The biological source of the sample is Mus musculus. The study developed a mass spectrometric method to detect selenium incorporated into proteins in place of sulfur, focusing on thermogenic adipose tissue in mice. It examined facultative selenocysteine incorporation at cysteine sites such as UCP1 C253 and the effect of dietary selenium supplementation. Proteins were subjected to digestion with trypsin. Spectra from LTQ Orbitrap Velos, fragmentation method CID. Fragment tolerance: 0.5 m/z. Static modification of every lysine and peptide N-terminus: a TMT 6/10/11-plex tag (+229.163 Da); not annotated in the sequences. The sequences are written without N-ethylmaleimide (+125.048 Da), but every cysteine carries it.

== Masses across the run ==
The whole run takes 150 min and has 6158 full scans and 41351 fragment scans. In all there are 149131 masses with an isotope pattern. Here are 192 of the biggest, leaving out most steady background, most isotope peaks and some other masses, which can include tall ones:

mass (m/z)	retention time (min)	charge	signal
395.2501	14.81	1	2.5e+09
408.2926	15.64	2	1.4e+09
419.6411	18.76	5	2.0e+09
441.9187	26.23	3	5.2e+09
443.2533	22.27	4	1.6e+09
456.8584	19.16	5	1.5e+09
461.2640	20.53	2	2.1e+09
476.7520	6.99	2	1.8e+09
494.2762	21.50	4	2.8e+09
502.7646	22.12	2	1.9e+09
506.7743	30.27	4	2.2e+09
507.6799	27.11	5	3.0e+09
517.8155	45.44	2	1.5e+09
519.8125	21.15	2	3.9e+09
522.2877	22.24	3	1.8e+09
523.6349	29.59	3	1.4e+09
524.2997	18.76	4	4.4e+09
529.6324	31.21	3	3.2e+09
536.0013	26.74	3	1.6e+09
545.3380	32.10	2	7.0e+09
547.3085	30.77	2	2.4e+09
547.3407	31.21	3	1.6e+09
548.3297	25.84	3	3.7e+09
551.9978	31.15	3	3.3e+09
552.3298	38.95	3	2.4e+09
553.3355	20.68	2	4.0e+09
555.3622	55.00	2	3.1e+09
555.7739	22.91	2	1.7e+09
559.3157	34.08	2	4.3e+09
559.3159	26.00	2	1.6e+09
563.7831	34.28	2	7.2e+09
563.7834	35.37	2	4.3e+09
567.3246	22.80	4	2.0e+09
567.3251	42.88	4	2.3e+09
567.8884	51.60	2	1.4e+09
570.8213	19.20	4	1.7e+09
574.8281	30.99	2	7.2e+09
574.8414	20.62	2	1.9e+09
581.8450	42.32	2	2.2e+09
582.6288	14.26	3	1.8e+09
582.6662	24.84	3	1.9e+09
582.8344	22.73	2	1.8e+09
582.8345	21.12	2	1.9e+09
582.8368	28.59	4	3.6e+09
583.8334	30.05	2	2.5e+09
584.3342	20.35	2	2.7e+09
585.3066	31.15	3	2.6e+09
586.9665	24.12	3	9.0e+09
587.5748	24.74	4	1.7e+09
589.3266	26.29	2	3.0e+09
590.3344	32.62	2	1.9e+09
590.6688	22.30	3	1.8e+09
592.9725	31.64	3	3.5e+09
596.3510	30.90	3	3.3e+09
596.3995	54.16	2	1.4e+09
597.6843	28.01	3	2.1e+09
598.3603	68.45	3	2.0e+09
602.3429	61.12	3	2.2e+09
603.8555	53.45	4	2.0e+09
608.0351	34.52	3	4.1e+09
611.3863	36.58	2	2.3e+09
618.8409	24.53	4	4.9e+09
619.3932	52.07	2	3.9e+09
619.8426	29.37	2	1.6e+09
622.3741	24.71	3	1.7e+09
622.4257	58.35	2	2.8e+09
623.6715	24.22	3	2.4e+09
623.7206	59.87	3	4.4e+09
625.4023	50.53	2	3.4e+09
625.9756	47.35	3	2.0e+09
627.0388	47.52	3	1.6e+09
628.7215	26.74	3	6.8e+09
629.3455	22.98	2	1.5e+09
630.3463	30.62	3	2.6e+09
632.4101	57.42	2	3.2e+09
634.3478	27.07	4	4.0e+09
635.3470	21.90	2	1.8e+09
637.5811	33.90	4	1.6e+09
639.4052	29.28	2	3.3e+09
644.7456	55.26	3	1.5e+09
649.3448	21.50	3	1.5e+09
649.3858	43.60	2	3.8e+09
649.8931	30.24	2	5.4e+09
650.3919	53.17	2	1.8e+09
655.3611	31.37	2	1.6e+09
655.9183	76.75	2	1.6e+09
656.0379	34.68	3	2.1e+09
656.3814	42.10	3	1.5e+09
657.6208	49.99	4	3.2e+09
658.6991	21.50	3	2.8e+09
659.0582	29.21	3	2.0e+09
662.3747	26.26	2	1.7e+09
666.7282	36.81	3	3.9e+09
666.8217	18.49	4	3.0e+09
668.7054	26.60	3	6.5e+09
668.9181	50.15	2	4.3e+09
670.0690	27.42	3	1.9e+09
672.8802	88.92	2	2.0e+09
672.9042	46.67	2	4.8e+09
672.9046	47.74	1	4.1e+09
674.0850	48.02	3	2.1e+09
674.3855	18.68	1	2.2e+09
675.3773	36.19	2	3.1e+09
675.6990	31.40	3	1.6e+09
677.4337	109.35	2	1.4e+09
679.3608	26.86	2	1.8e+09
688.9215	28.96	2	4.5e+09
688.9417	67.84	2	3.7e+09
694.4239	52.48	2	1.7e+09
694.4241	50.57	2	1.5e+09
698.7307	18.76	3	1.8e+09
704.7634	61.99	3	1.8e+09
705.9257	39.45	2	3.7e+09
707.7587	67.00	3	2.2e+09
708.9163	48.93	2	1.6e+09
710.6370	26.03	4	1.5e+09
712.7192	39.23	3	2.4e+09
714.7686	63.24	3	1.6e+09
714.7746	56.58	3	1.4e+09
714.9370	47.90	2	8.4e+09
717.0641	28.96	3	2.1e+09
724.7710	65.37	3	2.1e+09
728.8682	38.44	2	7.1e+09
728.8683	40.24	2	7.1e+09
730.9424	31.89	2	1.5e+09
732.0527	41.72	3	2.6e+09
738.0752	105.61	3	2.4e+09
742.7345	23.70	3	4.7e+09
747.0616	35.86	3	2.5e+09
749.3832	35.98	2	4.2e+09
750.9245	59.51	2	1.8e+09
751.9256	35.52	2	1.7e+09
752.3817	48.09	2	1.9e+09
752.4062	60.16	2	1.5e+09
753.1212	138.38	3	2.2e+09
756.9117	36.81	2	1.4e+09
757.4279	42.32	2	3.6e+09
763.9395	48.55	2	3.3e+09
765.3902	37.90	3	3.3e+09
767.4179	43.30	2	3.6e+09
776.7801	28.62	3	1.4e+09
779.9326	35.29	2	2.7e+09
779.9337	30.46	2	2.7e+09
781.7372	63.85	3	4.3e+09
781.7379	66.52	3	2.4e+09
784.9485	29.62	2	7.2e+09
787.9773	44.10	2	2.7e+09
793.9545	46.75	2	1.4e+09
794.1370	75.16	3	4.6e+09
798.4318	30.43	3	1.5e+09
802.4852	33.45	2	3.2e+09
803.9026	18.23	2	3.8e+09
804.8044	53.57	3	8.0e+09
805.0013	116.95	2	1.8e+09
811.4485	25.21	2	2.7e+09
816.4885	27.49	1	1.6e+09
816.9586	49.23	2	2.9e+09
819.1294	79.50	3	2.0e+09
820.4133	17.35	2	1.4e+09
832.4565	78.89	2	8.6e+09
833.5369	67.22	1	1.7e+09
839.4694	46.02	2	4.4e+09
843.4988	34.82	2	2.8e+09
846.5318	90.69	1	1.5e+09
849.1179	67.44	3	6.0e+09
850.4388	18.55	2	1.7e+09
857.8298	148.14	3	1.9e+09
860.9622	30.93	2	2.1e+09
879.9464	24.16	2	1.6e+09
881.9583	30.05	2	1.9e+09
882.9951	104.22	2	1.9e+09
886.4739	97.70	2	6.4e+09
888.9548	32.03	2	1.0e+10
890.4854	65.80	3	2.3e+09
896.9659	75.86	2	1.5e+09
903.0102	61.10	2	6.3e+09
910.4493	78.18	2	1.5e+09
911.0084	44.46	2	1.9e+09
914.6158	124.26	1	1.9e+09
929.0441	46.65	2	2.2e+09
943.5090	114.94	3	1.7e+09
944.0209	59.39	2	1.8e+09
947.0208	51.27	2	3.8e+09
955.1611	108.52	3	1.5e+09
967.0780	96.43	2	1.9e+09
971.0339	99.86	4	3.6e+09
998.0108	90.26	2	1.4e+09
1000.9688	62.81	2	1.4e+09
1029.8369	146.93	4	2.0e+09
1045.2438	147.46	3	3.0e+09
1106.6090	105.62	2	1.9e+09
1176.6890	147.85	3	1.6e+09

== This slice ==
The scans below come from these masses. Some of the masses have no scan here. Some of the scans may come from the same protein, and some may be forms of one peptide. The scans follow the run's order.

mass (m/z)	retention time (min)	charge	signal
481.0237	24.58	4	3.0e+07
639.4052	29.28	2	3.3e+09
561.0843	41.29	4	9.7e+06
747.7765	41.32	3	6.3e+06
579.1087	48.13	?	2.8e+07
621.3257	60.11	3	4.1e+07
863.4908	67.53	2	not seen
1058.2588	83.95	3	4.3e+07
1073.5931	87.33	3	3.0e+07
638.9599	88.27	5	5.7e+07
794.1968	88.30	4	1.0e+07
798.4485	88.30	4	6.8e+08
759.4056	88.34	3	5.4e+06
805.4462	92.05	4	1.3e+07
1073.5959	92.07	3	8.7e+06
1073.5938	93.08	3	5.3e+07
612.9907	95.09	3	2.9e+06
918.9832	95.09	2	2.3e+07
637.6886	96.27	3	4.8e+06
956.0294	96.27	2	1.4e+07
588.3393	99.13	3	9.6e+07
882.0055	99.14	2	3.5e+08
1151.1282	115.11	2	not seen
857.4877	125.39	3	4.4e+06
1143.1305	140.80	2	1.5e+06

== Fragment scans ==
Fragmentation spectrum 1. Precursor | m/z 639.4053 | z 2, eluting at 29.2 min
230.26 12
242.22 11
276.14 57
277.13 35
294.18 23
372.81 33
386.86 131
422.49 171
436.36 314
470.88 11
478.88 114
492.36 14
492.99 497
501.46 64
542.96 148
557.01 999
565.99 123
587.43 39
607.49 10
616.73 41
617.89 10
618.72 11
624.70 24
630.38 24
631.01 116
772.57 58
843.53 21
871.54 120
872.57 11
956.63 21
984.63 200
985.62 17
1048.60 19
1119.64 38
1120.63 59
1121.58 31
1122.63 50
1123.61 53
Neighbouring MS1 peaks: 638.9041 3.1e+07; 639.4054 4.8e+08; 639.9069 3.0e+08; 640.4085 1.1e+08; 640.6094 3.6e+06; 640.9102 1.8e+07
Ion assignments:
m/z 294.18: y2 +QF
m/z 587.43: b1 +K
m/z 772.57: b3 +GQ
m/z 871.54: b4 +V
m/z 436.36: b4^2
m/z 984.63: b5 +I
m/z 492.99: b5^2
m/z 557.01: b6^2 +Q
m/z 276.14: y2-H2O
m/z 843.53: a4
m/z 956.63: a5
m/z 630.38: parent-H2O^2
m/z 872.57: b4 isotope
m/z 985.62: b5 isotope
Interpretation: KGQVIQF
ID confidence: 70%
From: Large ribosomal subunit protein eL42 (Rpl36a, P83882), if the peptide is right

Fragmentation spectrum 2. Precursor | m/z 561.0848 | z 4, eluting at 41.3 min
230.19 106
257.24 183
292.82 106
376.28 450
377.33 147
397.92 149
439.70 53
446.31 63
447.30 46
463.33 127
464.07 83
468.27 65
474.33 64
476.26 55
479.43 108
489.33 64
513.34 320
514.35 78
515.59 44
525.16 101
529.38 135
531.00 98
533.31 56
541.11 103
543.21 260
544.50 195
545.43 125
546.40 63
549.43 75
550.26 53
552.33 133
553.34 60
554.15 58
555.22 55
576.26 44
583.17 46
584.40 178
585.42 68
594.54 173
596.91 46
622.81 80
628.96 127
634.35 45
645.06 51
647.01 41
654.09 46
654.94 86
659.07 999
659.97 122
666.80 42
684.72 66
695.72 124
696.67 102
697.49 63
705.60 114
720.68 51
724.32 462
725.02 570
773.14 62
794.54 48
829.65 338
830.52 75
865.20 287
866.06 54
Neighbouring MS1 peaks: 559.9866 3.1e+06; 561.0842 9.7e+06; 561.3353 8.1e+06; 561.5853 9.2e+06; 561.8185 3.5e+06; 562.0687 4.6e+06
Ion assignments:
m/z 376.28: y1 +K
m/z 513.34: y2 +H
m/z 257.24: y2^2
m/z 584.40: y3 +A
m/z 292.82: y3^2
m/z 794.54: y5 +PL
m/z 397.92: y5^2
m/z 463.33: y6^2 +M
m/z 479.43: b4^2
m/z 594.54: b6^2 +MV
m/z 659.07: b7^2 +E
m/z 724.32: b8^2 +M
m/z 773.14: b9^2 +P
m/z 865.20: b11^2 +LA
m/z 829.65: b3 or b10^2
m/z 377.33: y1 isotope
m/z 514.35: y2 isotope
m/z 585.42: y3 isotope
Interpretation: EKLQMVEMPLAHK
ID confidence: 99%
From: Serpin H1 (Serpinh1, P19324)

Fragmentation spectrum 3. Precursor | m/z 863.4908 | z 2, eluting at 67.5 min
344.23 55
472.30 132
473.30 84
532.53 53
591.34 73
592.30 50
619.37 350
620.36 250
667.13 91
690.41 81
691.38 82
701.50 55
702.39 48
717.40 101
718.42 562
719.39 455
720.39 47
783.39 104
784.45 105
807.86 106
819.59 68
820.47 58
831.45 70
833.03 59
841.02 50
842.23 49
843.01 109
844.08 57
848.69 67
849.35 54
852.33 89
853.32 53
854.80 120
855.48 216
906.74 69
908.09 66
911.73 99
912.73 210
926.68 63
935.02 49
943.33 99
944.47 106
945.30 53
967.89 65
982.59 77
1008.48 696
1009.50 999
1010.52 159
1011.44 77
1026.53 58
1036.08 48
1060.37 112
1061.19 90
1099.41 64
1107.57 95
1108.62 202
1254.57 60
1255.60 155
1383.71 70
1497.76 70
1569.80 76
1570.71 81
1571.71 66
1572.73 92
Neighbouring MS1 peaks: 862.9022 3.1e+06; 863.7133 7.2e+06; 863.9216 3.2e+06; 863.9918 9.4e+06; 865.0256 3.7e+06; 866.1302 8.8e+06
Ion assignments:
m/z 783.39: y7
m/z 911.73: y9 +GA
m/z 1008.48: y10 +P
m/z 1107.57: y11 +V
m/z 1254.57: y12 +F
m/z 344.23: b1 +N
m/z 472.30: b2 +Q
m/z 619.37: b3 +F
m/z 718.42: b4 +V
m/z 943.33: b7 +PGA
m/z 701.50: b4-NH3
m/z 855.48: b6-NH3
m/z 926.68: b7-NH3
m/z 591.34: a3
m/z 690.41: a4
m/z 854.80: parent-H2O^2
Interpretation: NQFVPGAPLMGPLR
ID confidence: 99%
From: UDP-glucuronosyltransferase (Ugt1a6b, K9J7B2)

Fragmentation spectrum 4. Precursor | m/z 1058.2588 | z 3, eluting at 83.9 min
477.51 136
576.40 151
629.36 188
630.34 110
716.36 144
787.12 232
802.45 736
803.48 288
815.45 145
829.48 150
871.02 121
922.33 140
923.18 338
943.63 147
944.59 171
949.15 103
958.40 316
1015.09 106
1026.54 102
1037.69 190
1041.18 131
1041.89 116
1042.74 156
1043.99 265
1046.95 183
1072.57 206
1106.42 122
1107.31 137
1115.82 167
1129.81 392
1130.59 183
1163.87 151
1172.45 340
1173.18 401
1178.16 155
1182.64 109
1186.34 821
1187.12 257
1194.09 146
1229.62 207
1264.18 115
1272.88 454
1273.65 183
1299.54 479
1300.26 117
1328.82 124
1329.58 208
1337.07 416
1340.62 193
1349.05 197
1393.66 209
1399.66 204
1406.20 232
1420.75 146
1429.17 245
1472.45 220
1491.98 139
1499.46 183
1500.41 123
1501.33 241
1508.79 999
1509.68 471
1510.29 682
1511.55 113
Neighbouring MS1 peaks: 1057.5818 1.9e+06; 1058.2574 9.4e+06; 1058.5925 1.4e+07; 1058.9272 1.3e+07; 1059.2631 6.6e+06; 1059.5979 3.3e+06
Ion assignments:
m/z 477.51: y2 +TK
m/z 576.40: y3 +V
m/z 802.45: y5 +PE
m/z 958.40: y14^2
m/z 1115.82: y16^2 +EW
m/z 1172.45: y17^2 +N
m/z 1229.62: y18^2 +I
m/z 1337.07: y20^2 +QS
m/z 1393.66: y21^2 +L
m/z 1429.17: y22^2 +A
m/z 629.36: b4
m/z 716.36: b5 +S
m/z 829.48: b6 +I
m/z 943.63: b7 +N
m/z 1072.57: b8 +E
m/z 1329.58: b10 +WA
m/z 1129.81: b17^2
m/z 1186.34: b18^2 +L
m/z 1299.54: b20^2 +PE
m/z 1349.05: b21^2 +V
m/z 922.33: b15^2 or y13^2
m/z 1272.88: y7 or y19^2
m/z 1399.66: b22^2 or b11-NH3
m/z 803.48: y5 isotope
Interpretation: SALQSINEWASQTTD(-h2o)GKLPEVTK
ID confidence: 40%
Not ruled out: SALQSINEWASQTT(-h2o)DGKLPEVTK (20%); SALQSINEWASQT(-h2o)TDGKLPEVTK (20%); SALQSINEWAS(-h2o)QTTDGKLPEVTK (10%)
Too few site-determining ions to place the modification firmly.
From: Serpin H1 (Serpinh1, P19324)

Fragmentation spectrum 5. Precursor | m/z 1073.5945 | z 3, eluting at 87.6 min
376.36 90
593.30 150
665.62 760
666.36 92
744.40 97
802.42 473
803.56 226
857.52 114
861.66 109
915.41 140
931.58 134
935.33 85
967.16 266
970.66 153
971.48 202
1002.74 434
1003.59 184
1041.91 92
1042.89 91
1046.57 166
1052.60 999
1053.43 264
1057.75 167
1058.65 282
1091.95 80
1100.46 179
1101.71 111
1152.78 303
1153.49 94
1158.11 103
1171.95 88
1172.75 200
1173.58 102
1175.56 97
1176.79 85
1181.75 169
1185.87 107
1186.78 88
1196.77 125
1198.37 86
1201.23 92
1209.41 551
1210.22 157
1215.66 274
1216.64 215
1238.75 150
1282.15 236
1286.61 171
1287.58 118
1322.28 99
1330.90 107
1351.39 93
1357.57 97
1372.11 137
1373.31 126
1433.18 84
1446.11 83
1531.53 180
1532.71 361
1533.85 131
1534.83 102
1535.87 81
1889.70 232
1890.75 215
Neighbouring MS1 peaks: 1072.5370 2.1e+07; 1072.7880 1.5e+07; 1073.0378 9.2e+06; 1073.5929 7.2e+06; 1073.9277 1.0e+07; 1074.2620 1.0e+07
Ion assignments:
m/z 376.36: y1 +K
m/z 802.42: y5
m/z 915.41: y6 +L
m/z 665.62: y8^2 +GK
m/z 931.58: y13^2
m/z 967.16: y14^2 +A
m/z 1181.75: y17^2 +NEW
m/z 1282.15: y19^2 +SI
m/z 935.33: y21^3 +LQ
m/z 744.40: b5
m/z 857.52: b6 +I
m/z 971.48: b7 +N
m/z 1100.46: b8 +E
m/z 1286.61: b9 +W
m/z 1357.57: b10 +A
m/z 1152.78: b17^2
m/z 1209.41: b18^2 +L
m/z 1322.28: b20^2 +PE
m/z 1372.11: b21^2 +V
m/z 1172.75: y17-H2O^2
m/z 803.56: y5 isotope
m/z 1287.58: b9 isotope
Interpretation: S(fo)ALQSINEWASQTTDGKLPEVTK
ID confidence: 55%
Not ruled out: SALQS(fo)INEWASQTTDGKLPEVTK (35%)
Too few site-determining ions to place the modification firmly.
From: Serpin H1 (Serpinh1, P19324)

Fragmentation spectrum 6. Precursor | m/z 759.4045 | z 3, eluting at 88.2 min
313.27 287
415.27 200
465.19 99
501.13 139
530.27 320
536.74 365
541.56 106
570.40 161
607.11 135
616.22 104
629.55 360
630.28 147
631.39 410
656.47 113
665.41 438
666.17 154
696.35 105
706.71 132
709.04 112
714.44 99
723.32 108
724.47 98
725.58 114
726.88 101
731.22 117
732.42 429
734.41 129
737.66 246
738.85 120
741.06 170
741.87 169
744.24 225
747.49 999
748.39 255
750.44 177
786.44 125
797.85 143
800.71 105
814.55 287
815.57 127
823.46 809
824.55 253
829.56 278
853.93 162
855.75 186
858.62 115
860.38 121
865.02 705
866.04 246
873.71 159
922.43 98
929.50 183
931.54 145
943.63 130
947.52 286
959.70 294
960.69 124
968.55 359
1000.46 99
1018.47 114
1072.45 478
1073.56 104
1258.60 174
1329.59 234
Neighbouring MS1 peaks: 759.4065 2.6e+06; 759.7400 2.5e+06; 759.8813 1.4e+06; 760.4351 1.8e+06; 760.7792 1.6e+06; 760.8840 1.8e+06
Ion assignments:
m/z 530.27: y3 +D(-h2o)GK
m/z 631.39: y4 +T
m/z 732.42: y5 +T
m/z 860.38: y6 +Q
m/z 947.52: y7 +S
m/z 1018.47: y8 +A
m/z 829.56: b6
m/z 943.63: b7 +N
m/z 1072.45: b8 +E
m/z 536.74: b8^2
m/z 1258.60: b9 +W
m/z 1329.59: b10 +A
m/z 665.41: b10^2
m/z 709.04: b11^2 +S
m/z 823.46: b13^2 +QT
m/z 922.43: b15^2 +TD(-h2o)
m/z 714.44: y5-H2O
m/z 929.50: y7-H2O
m/z 656.47: b10-H2O^2
m/z 814.55: b13-H2O^2
m/z 865.02: b14-H2O^2
m/z 415.27: y2-H2O or b6^2
m/z 629.55: b4 or b9^2
m/z 1073.56: b8 isotope
Interpretation: SALQSINEWASQTTD(-h2o)GK
ID confidence: 70%
Not ruled out: SALQSINEWASQTT(-h2o)DGK (15%)
Too few site-determining ions to place the modification firmly.
From: Serpin H1 (Serpinh1, P19324)

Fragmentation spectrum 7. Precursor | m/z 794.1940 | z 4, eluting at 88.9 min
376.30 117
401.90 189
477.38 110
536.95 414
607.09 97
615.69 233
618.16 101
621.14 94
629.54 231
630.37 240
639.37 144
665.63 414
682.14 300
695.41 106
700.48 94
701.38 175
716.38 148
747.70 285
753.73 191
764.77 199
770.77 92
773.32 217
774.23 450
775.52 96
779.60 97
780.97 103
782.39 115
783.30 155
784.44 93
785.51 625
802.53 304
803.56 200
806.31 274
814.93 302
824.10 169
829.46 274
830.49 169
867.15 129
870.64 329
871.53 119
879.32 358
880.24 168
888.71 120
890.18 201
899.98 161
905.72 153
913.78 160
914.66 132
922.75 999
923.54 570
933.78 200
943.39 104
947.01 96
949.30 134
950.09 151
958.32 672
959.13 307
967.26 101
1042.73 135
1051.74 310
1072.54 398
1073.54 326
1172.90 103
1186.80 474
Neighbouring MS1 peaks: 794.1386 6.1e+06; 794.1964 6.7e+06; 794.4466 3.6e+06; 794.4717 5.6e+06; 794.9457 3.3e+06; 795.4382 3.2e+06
Ion assignments:
m/z 376.30: y1 +K
m/z 477.38: y2 +T
m/z 802.53: y5 +PEV
m/z 401.90: y5^2
m/z 824.10: y11^2
m/z 879.32: y12^2 +Q(-nh3)
m/z 958.32: y14^2 +AS
m/z 1051.74: y15^2 +W
m/z 629.54: b4
m/z 716.38: b5 +S
m/z 829.46: b6 +I
m/z 1072.54: b8 +NE
m/z 814.93: b13^2
m/z 1186.80: b18^2
m/z 665.63: y8^2 or b10^2
m/z 922.75: b15^2 or y13^2
m/z 803.56: y5 isotope
m/z 830.49: b6 isotope
m/z 1073.54: b8 isotope
Interpretation: SALQSINEWASQ(-nh3)TTDGKLPEVTK
ID confidence: 70%
From: Serpin H1 (Serpinh1, P19324), if the peptide is right

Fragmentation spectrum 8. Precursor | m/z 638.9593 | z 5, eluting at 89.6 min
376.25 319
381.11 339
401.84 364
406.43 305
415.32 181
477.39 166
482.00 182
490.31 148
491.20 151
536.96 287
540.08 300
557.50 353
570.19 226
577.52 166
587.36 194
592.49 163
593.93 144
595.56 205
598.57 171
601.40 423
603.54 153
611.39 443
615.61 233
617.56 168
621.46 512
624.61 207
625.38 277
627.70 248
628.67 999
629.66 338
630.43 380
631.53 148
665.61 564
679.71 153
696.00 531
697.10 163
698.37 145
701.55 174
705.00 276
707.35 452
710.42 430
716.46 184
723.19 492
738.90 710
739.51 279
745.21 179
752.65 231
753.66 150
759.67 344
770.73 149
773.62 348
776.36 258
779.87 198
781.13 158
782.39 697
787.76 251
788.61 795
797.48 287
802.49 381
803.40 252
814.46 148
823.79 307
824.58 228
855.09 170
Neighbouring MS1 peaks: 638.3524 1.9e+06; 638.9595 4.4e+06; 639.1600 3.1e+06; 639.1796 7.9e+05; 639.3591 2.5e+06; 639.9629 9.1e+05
Ion assignments:
m/z 376.25: y1 +K
m/z 477.39: y2 +T
m/z 802.49: y5 +PEV
m/z 707.35: y15^3
m/z 716.46: b5
m/z 698.37: b5-H2O
m/z 823.79: b13^2 or y11^2
m/z 803.40: y5 isotope
Interpretation: SALQSINEWASQTTDGKLPEVTK
ID confidence: 99%
From: Serpin H1 (Serpinh1, P19324)

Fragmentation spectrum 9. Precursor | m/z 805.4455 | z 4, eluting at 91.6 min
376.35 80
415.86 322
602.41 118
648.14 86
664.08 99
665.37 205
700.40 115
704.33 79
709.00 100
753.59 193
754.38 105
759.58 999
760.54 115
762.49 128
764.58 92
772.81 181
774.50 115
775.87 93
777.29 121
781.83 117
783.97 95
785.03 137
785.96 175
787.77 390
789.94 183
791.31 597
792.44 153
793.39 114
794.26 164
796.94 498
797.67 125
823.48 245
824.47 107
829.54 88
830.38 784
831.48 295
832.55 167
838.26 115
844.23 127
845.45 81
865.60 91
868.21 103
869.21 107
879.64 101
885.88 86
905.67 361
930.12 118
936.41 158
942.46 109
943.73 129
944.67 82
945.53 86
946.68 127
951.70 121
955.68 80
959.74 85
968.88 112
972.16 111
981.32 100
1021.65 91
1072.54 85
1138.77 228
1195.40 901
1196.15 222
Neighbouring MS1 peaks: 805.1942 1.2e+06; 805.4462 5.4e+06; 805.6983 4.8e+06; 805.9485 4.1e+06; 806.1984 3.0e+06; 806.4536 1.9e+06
Ion assignments:
m/z 376.35: y1 +K
m/z 830.38: y5
m/z 787.77: y10^2
m/z 838.26: y11^2 +T
m/z 945.53: y13^2 +SQ
m/z 981.32: y14^2 +A
m/z 759.58: y16^3 +EW
m/z 829.54: b6
m/z 1072.54: b8 +NE
m/z 709.00: b11^2 +WAS
m/z 823.48: b13^2 +QT
m/z 1195.40: b18^2
m/z 943.73: y6 or b7
m/z 1138.77: y16^2 or b17^2
m/z 831.48: y5 isotope
Interpretation: SALQSINEWASQTTDGKLPEVT(fo)K
ID confidence: 85%
From: Serpin H1 (Serpinh1, P19324)

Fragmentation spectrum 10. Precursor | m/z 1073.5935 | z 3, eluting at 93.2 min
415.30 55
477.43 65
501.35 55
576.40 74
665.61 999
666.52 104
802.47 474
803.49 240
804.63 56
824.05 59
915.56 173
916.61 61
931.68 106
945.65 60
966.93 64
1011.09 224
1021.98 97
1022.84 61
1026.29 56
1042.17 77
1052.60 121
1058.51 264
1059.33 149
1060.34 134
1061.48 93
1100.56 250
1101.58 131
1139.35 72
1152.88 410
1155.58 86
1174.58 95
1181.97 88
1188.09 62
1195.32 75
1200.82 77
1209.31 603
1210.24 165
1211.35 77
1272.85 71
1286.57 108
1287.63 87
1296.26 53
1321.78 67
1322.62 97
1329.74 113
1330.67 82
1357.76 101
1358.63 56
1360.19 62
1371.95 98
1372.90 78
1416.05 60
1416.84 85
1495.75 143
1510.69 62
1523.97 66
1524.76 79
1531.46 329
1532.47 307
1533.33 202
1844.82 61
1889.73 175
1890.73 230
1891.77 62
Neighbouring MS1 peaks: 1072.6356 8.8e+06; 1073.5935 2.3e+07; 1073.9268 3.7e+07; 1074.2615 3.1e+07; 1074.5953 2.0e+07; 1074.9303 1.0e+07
Ion assignments: no ion series assigned
Interpretation: unknown

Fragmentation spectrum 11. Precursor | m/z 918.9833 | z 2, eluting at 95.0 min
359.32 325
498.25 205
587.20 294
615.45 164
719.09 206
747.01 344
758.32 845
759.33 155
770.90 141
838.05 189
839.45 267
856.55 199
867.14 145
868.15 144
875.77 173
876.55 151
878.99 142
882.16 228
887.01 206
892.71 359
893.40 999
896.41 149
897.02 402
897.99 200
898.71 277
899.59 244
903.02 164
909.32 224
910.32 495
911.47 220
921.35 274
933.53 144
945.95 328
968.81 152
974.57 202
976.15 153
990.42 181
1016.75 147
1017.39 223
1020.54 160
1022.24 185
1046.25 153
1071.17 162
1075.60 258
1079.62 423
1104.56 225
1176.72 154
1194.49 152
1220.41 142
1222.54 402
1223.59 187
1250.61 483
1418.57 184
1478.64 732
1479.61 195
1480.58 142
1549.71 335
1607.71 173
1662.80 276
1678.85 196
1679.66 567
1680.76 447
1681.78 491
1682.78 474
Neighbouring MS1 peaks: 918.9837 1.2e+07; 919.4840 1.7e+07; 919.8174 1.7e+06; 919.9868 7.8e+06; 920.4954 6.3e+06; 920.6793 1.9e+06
Ion assignments:
m/z 615.45: y5
m/z 1079.62: y9
m/z 1250.61: y11 +GN
m/z 1478.64: y12 +C
m/z 359.32: b1 +E
m/z 587.20: b2 +C
m/z 758.32: b4 +GN
m/z 921.35: b5 +Y
m/z 1222.54: b8 +PGF
m/z 1549.71: b11 +LTI
m/z 1662.80: b12 +L
m/z 1418.57: b10-H2O
m/z 893.40: a5
m/z 990.42: a6
m/z 1194.49: a8
m/z 910.32: parent-H2O^2
m/z 759.33: b4 isotope
m/z 1223.59: b8 isotope
m/z 1479.61: y12 isotope
Interpretation: ECGNYPGFLTILR
ID confidence: 99%
From: THO complex subunit 2 (Thoc2, B1AZI6)

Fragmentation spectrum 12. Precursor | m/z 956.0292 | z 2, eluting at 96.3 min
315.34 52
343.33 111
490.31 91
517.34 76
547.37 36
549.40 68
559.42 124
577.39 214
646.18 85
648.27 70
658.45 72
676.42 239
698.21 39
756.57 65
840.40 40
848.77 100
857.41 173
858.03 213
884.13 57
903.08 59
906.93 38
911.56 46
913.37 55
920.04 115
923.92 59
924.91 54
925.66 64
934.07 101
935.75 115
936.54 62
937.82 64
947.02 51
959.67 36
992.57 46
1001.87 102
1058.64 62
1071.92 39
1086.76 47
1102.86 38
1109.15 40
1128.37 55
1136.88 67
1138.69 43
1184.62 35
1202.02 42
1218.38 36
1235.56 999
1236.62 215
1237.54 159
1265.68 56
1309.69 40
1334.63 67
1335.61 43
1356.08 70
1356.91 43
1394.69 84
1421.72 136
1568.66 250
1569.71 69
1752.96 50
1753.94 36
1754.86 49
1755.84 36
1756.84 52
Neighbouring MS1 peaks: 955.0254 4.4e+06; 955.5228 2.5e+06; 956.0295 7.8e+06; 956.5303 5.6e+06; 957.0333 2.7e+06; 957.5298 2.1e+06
Ion assignments:
m/z 517.34: y4
m/z 646.18: y5 +E
m/z 1138.69: y9
m/z 1235.56: y10 +P
m/z 1334.63: y11 +V
m/z 1421.72: y12 +S
m/z 1568.66: y13 +F
m/z 343.33: b1 +I
m/z 490.31: b2 +F
m/z 577.39: b3 +S
m/z 676.42: b4 +V
m/z 936.54: b6 +PY
m/z 1265.68: b9 +SLE
m/z 1394.69: b10 +E
m/z 559.42: b3-H2O
m/z 658.45: b4-H2O
m/z 315.34: a1
m/z 549.40: a3
m/z 947.02: parent-H2O^2
m/z 1236.62: y10 isotope
m/z 1335.61: y11 isotope
m/z 1569.71: y13 isotope
Interpretation: IFSVPYSLEELQTR
ID confidence: 99%
From: UDP-glucuronosyltransferase (Ugt1a6b, K9J7B2)

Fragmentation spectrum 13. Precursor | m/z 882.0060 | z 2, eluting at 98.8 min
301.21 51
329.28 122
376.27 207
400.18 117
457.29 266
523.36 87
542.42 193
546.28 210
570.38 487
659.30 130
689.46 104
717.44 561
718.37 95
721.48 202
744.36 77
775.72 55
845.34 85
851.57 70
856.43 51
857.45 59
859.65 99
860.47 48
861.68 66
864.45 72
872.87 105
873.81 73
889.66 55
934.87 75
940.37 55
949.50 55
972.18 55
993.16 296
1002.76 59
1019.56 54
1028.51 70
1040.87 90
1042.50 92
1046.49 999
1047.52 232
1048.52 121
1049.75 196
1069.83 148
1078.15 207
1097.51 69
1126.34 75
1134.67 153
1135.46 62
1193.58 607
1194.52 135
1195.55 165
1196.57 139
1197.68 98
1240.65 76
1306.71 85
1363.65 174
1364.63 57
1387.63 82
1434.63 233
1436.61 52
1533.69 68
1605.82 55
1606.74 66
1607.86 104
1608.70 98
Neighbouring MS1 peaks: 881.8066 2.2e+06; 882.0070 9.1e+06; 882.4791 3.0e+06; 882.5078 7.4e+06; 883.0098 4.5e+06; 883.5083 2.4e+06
Ion assignments:
m/z 376.27: y1 +K
m/z 523.36: y2 +F
m/z 721.48: y4 +PT
m/z 949.50: y5 +C
m/z 1046.49: y6 +P
m/z 1193.58: y7 +F
m/z 1306.71: y8 +I
m/z 1363.65: y9 +G
m/z 1434.63: y10 +A
m/z 329.28: b1 +V
m/z 400.18: b2 +A
m/z 457.29: b3 +G
m/z 570.38: b4 +I
m/z 717.44: b5 +F
m/z 1042.50: b7 +PC
m/z 1240.65: b9 +PT
m/z 1387.63: b10 +F
m/z 1028.51: y6-H2O
m/z 301.21: a1
m/z 542.42: a4
m/z 689.46: a5
m/z 872.87: parent-H2O^2
m/z 718.37: b5 isotope
m/z 1047.52: y6 isotope
m/z 1194.52: y7 isotope
m/z 1364.63: y9 isotope
Interpretation: VAGIFPCPTFK
ID confidence: 99%
From: Putative lipid scramblase CLPTM1 (Clptm1, Q8VBZ3)

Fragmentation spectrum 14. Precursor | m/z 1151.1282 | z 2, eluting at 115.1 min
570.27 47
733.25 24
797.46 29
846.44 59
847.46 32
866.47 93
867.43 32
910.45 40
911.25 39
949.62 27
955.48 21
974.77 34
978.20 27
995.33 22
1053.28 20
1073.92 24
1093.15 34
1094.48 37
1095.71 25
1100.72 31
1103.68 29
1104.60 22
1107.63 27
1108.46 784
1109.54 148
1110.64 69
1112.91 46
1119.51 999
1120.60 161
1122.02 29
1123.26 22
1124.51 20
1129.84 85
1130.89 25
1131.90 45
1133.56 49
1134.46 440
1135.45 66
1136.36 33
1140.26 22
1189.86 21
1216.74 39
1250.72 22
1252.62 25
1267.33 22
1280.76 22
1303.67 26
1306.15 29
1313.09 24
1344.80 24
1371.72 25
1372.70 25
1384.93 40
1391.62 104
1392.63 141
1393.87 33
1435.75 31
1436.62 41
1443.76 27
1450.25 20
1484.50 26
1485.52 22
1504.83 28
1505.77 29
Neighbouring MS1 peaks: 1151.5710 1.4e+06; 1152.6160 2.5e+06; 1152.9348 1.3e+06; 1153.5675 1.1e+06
Ion assignments:
m/z 866.47: y6
m/z 1094.48: y8 +LD
m/z 1391.62: y11 +PTV
m/z 1504.83: y12 +L
m/z 910.45: b5
m/z 1108.46: b7 +PT
m/z 1435.75: b10 +VLD
m/z 867.43: y6 isotope
m/z 1109.54: b7 isotope
m/z 1505.77: y12 isotope
Interpretation: M(ox)SWFLPTVLDTGQGFK
ID confidence: 90%
From: Transmembrane protein 168 (Tmem168, Q91VX9)

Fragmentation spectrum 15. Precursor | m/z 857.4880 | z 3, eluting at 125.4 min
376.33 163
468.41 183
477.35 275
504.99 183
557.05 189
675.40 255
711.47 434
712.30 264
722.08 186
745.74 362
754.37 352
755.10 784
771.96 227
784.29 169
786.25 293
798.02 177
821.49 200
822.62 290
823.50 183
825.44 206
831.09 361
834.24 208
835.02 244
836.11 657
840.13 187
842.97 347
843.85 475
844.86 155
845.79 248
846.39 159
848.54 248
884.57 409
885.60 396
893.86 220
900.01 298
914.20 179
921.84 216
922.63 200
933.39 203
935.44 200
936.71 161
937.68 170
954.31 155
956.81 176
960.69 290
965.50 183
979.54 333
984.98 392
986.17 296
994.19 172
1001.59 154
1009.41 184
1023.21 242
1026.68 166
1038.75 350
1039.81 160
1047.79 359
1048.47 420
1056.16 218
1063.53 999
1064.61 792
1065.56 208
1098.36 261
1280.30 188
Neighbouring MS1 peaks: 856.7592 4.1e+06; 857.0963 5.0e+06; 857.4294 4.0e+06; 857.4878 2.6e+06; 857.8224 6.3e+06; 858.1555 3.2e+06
Ion assignments:
m/z 376.33: y1 +K
m/z 477.35: y2 +T
m/z 711.47: y4 +SF
m/z 754.37: y12^2
m/z 822.62: b5
m/z 935.44: b6 +L
m/z 1063.53: b7 +Q
m/z 1047.79: b17^2
m/z 1098.36: b18^2 +T
m/z 821.49: b13-H2O^2
m/z 1038.75: b17-H2O^2
m/z 712.30: y4 isotope
m/z 823.50: b5 isotope
m/z 1064.61: b7 isotope
Interpretation: GFLFQLQPGSIQNSISFTK
ID confidence: 90%
From: Transcription termination factor 2, mitochondrial (Mterf2, Q8BKY8)

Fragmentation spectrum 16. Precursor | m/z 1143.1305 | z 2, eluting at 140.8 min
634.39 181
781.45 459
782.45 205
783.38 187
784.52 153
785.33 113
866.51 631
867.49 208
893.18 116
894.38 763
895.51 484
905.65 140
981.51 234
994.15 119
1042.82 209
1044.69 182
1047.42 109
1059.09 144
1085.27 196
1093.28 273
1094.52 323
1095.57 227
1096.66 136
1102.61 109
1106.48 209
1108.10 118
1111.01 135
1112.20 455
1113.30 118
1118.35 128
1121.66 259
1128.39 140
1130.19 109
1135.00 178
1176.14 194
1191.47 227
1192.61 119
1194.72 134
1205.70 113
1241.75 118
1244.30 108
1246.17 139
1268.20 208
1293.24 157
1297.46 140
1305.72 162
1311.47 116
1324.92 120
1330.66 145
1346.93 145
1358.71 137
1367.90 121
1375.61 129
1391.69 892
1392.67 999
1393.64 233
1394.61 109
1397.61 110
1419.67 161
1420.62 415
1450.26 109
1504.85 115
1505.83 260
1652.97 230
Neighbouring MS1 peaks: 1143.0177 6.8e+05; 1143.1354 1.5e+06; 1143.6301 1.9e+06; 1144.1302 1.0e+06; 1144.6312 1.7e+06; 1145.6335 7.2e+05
Compared with scan 14, the neutral mass is about 16.00 Da lighter. Recurring here: that scan's y6, y8, y11 and y12. Shifted by that mass: that scan's b5 to 894.38, b10 to 1419.67.
Ion assignments:
m/z 866.51: y6
m/z 981.51: y7 +D
m/z 1094.52: y8 +L
m/z 1391.69: y11 +PTV
m/z 1504.85: y12 +L
m/z 634.39: b3 +MSW
m/z 781.45: b4 +F
m/z 894.38: b5 +L
m/z 1191.47: b8 +PTV
m/z 1419.67: b10 +LD
m/z 782.45: b4 isotope
m/z 867.49: y6 isotope
m/z 895.51: b5 isotope
m/z 1095.57: y8 isotope
m/z 1192.61: b8 isotope
Interpretation: MSWFLPTVLDTGQGFK
ID confidence: 90%
From: Transmembrane protein 168 (Tmem168, Q91VX9)

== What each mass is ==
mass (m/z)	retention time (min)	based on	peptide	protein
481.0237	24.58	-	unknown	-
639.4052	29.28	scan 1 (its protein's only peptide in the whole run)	KGQVIQF (uncertain)	Rpl36a, if the peptide is right (rests on one peptide)
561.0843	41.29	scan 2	EKLQMVEMPLAHK	Serpinh1
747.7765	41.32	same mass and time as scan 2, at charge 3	EKLQMVEMPLAHK	Serpinh1
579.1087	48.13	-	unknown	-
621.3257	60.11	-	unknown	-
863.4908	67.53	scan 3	NQFVPGAPLMGPLR	Ugt1a6b
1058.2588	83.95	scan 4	SALQSINEWASQTTD(-h2o)GKLPEVTK (site uncertain)	Serpinh1
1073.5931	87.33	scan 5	S(fo)ALQSINEWASQTTDGKLPEVTK (site uncertain)	Serpinh1
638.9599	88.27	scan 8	SALQSINEWASQTTDGKLPEVTK	Serpinh1
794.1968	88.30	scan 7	SALQSINEWASQ(-nh3)TTDGKLPEVTK (uncertain)	Serpinh1, if the peptide is right
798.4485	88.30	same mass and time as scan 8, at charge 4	SALQSINEWASQTTDGKLPEVTK	Serpinh1
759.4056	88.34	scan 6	SALQSINEWASQTTD(-h2o)GK (site uncertain)	Serpinh1
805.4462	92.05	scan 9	SALQSINEWASQTTDGKLPEVT(fo)K	Serpinh1
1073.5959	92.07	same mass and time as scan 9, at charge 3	SALQSINEWASQTTDGKLPEVT(fo)K	Serpinh1
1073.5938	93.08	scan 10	unknown	-
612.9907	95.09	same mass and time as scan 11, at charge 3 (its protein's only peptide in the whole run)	ECGNYPGFLTILR	Thoc2 (rests on one peptide)
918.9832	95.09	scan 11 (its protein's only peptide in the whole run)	ECGNYPGFLTILR	Thoc2 (rests on one peptide)
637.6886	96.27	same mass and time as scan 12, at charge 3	IFSVPYSLEELQTR	Ugt1a6b
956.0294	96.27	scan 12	IFSVPYSLEELQTR	Ugt1a6b
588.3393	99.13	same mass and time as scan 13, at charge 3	VAGIFPCPTFK	Clptm1
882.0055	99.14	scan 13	VAGIFPCPTFK	Clptm1
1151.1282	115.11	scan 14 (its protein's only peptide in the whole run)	M(ox)SWFLPTVLDTGQGFK	Tmem168 (rests on one peptide)
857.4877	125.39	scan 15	GFLFQLQPGSIQNSISFTK	Mterf2
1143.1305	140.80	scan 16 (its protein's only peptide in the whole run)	MSWFLPTVLDTGQGFK	Tmem168 (rests on one peptide)

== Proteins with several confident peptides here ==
- Scans 2, 4, 5, 6, 8 and 9: 3 peptides of Serpin H1 (Serpinh1, P19324). These scans cover residues 167-189 and 250-262 of its 417 residues. Scan 7 may belong here too.
- Scans 3 and 12: 2 peptides of UDP-glucuronosyltransferase (Ugt1a6b, K9J7B2). These scans cover residues 77-90 and 97-110 of its 531 residues.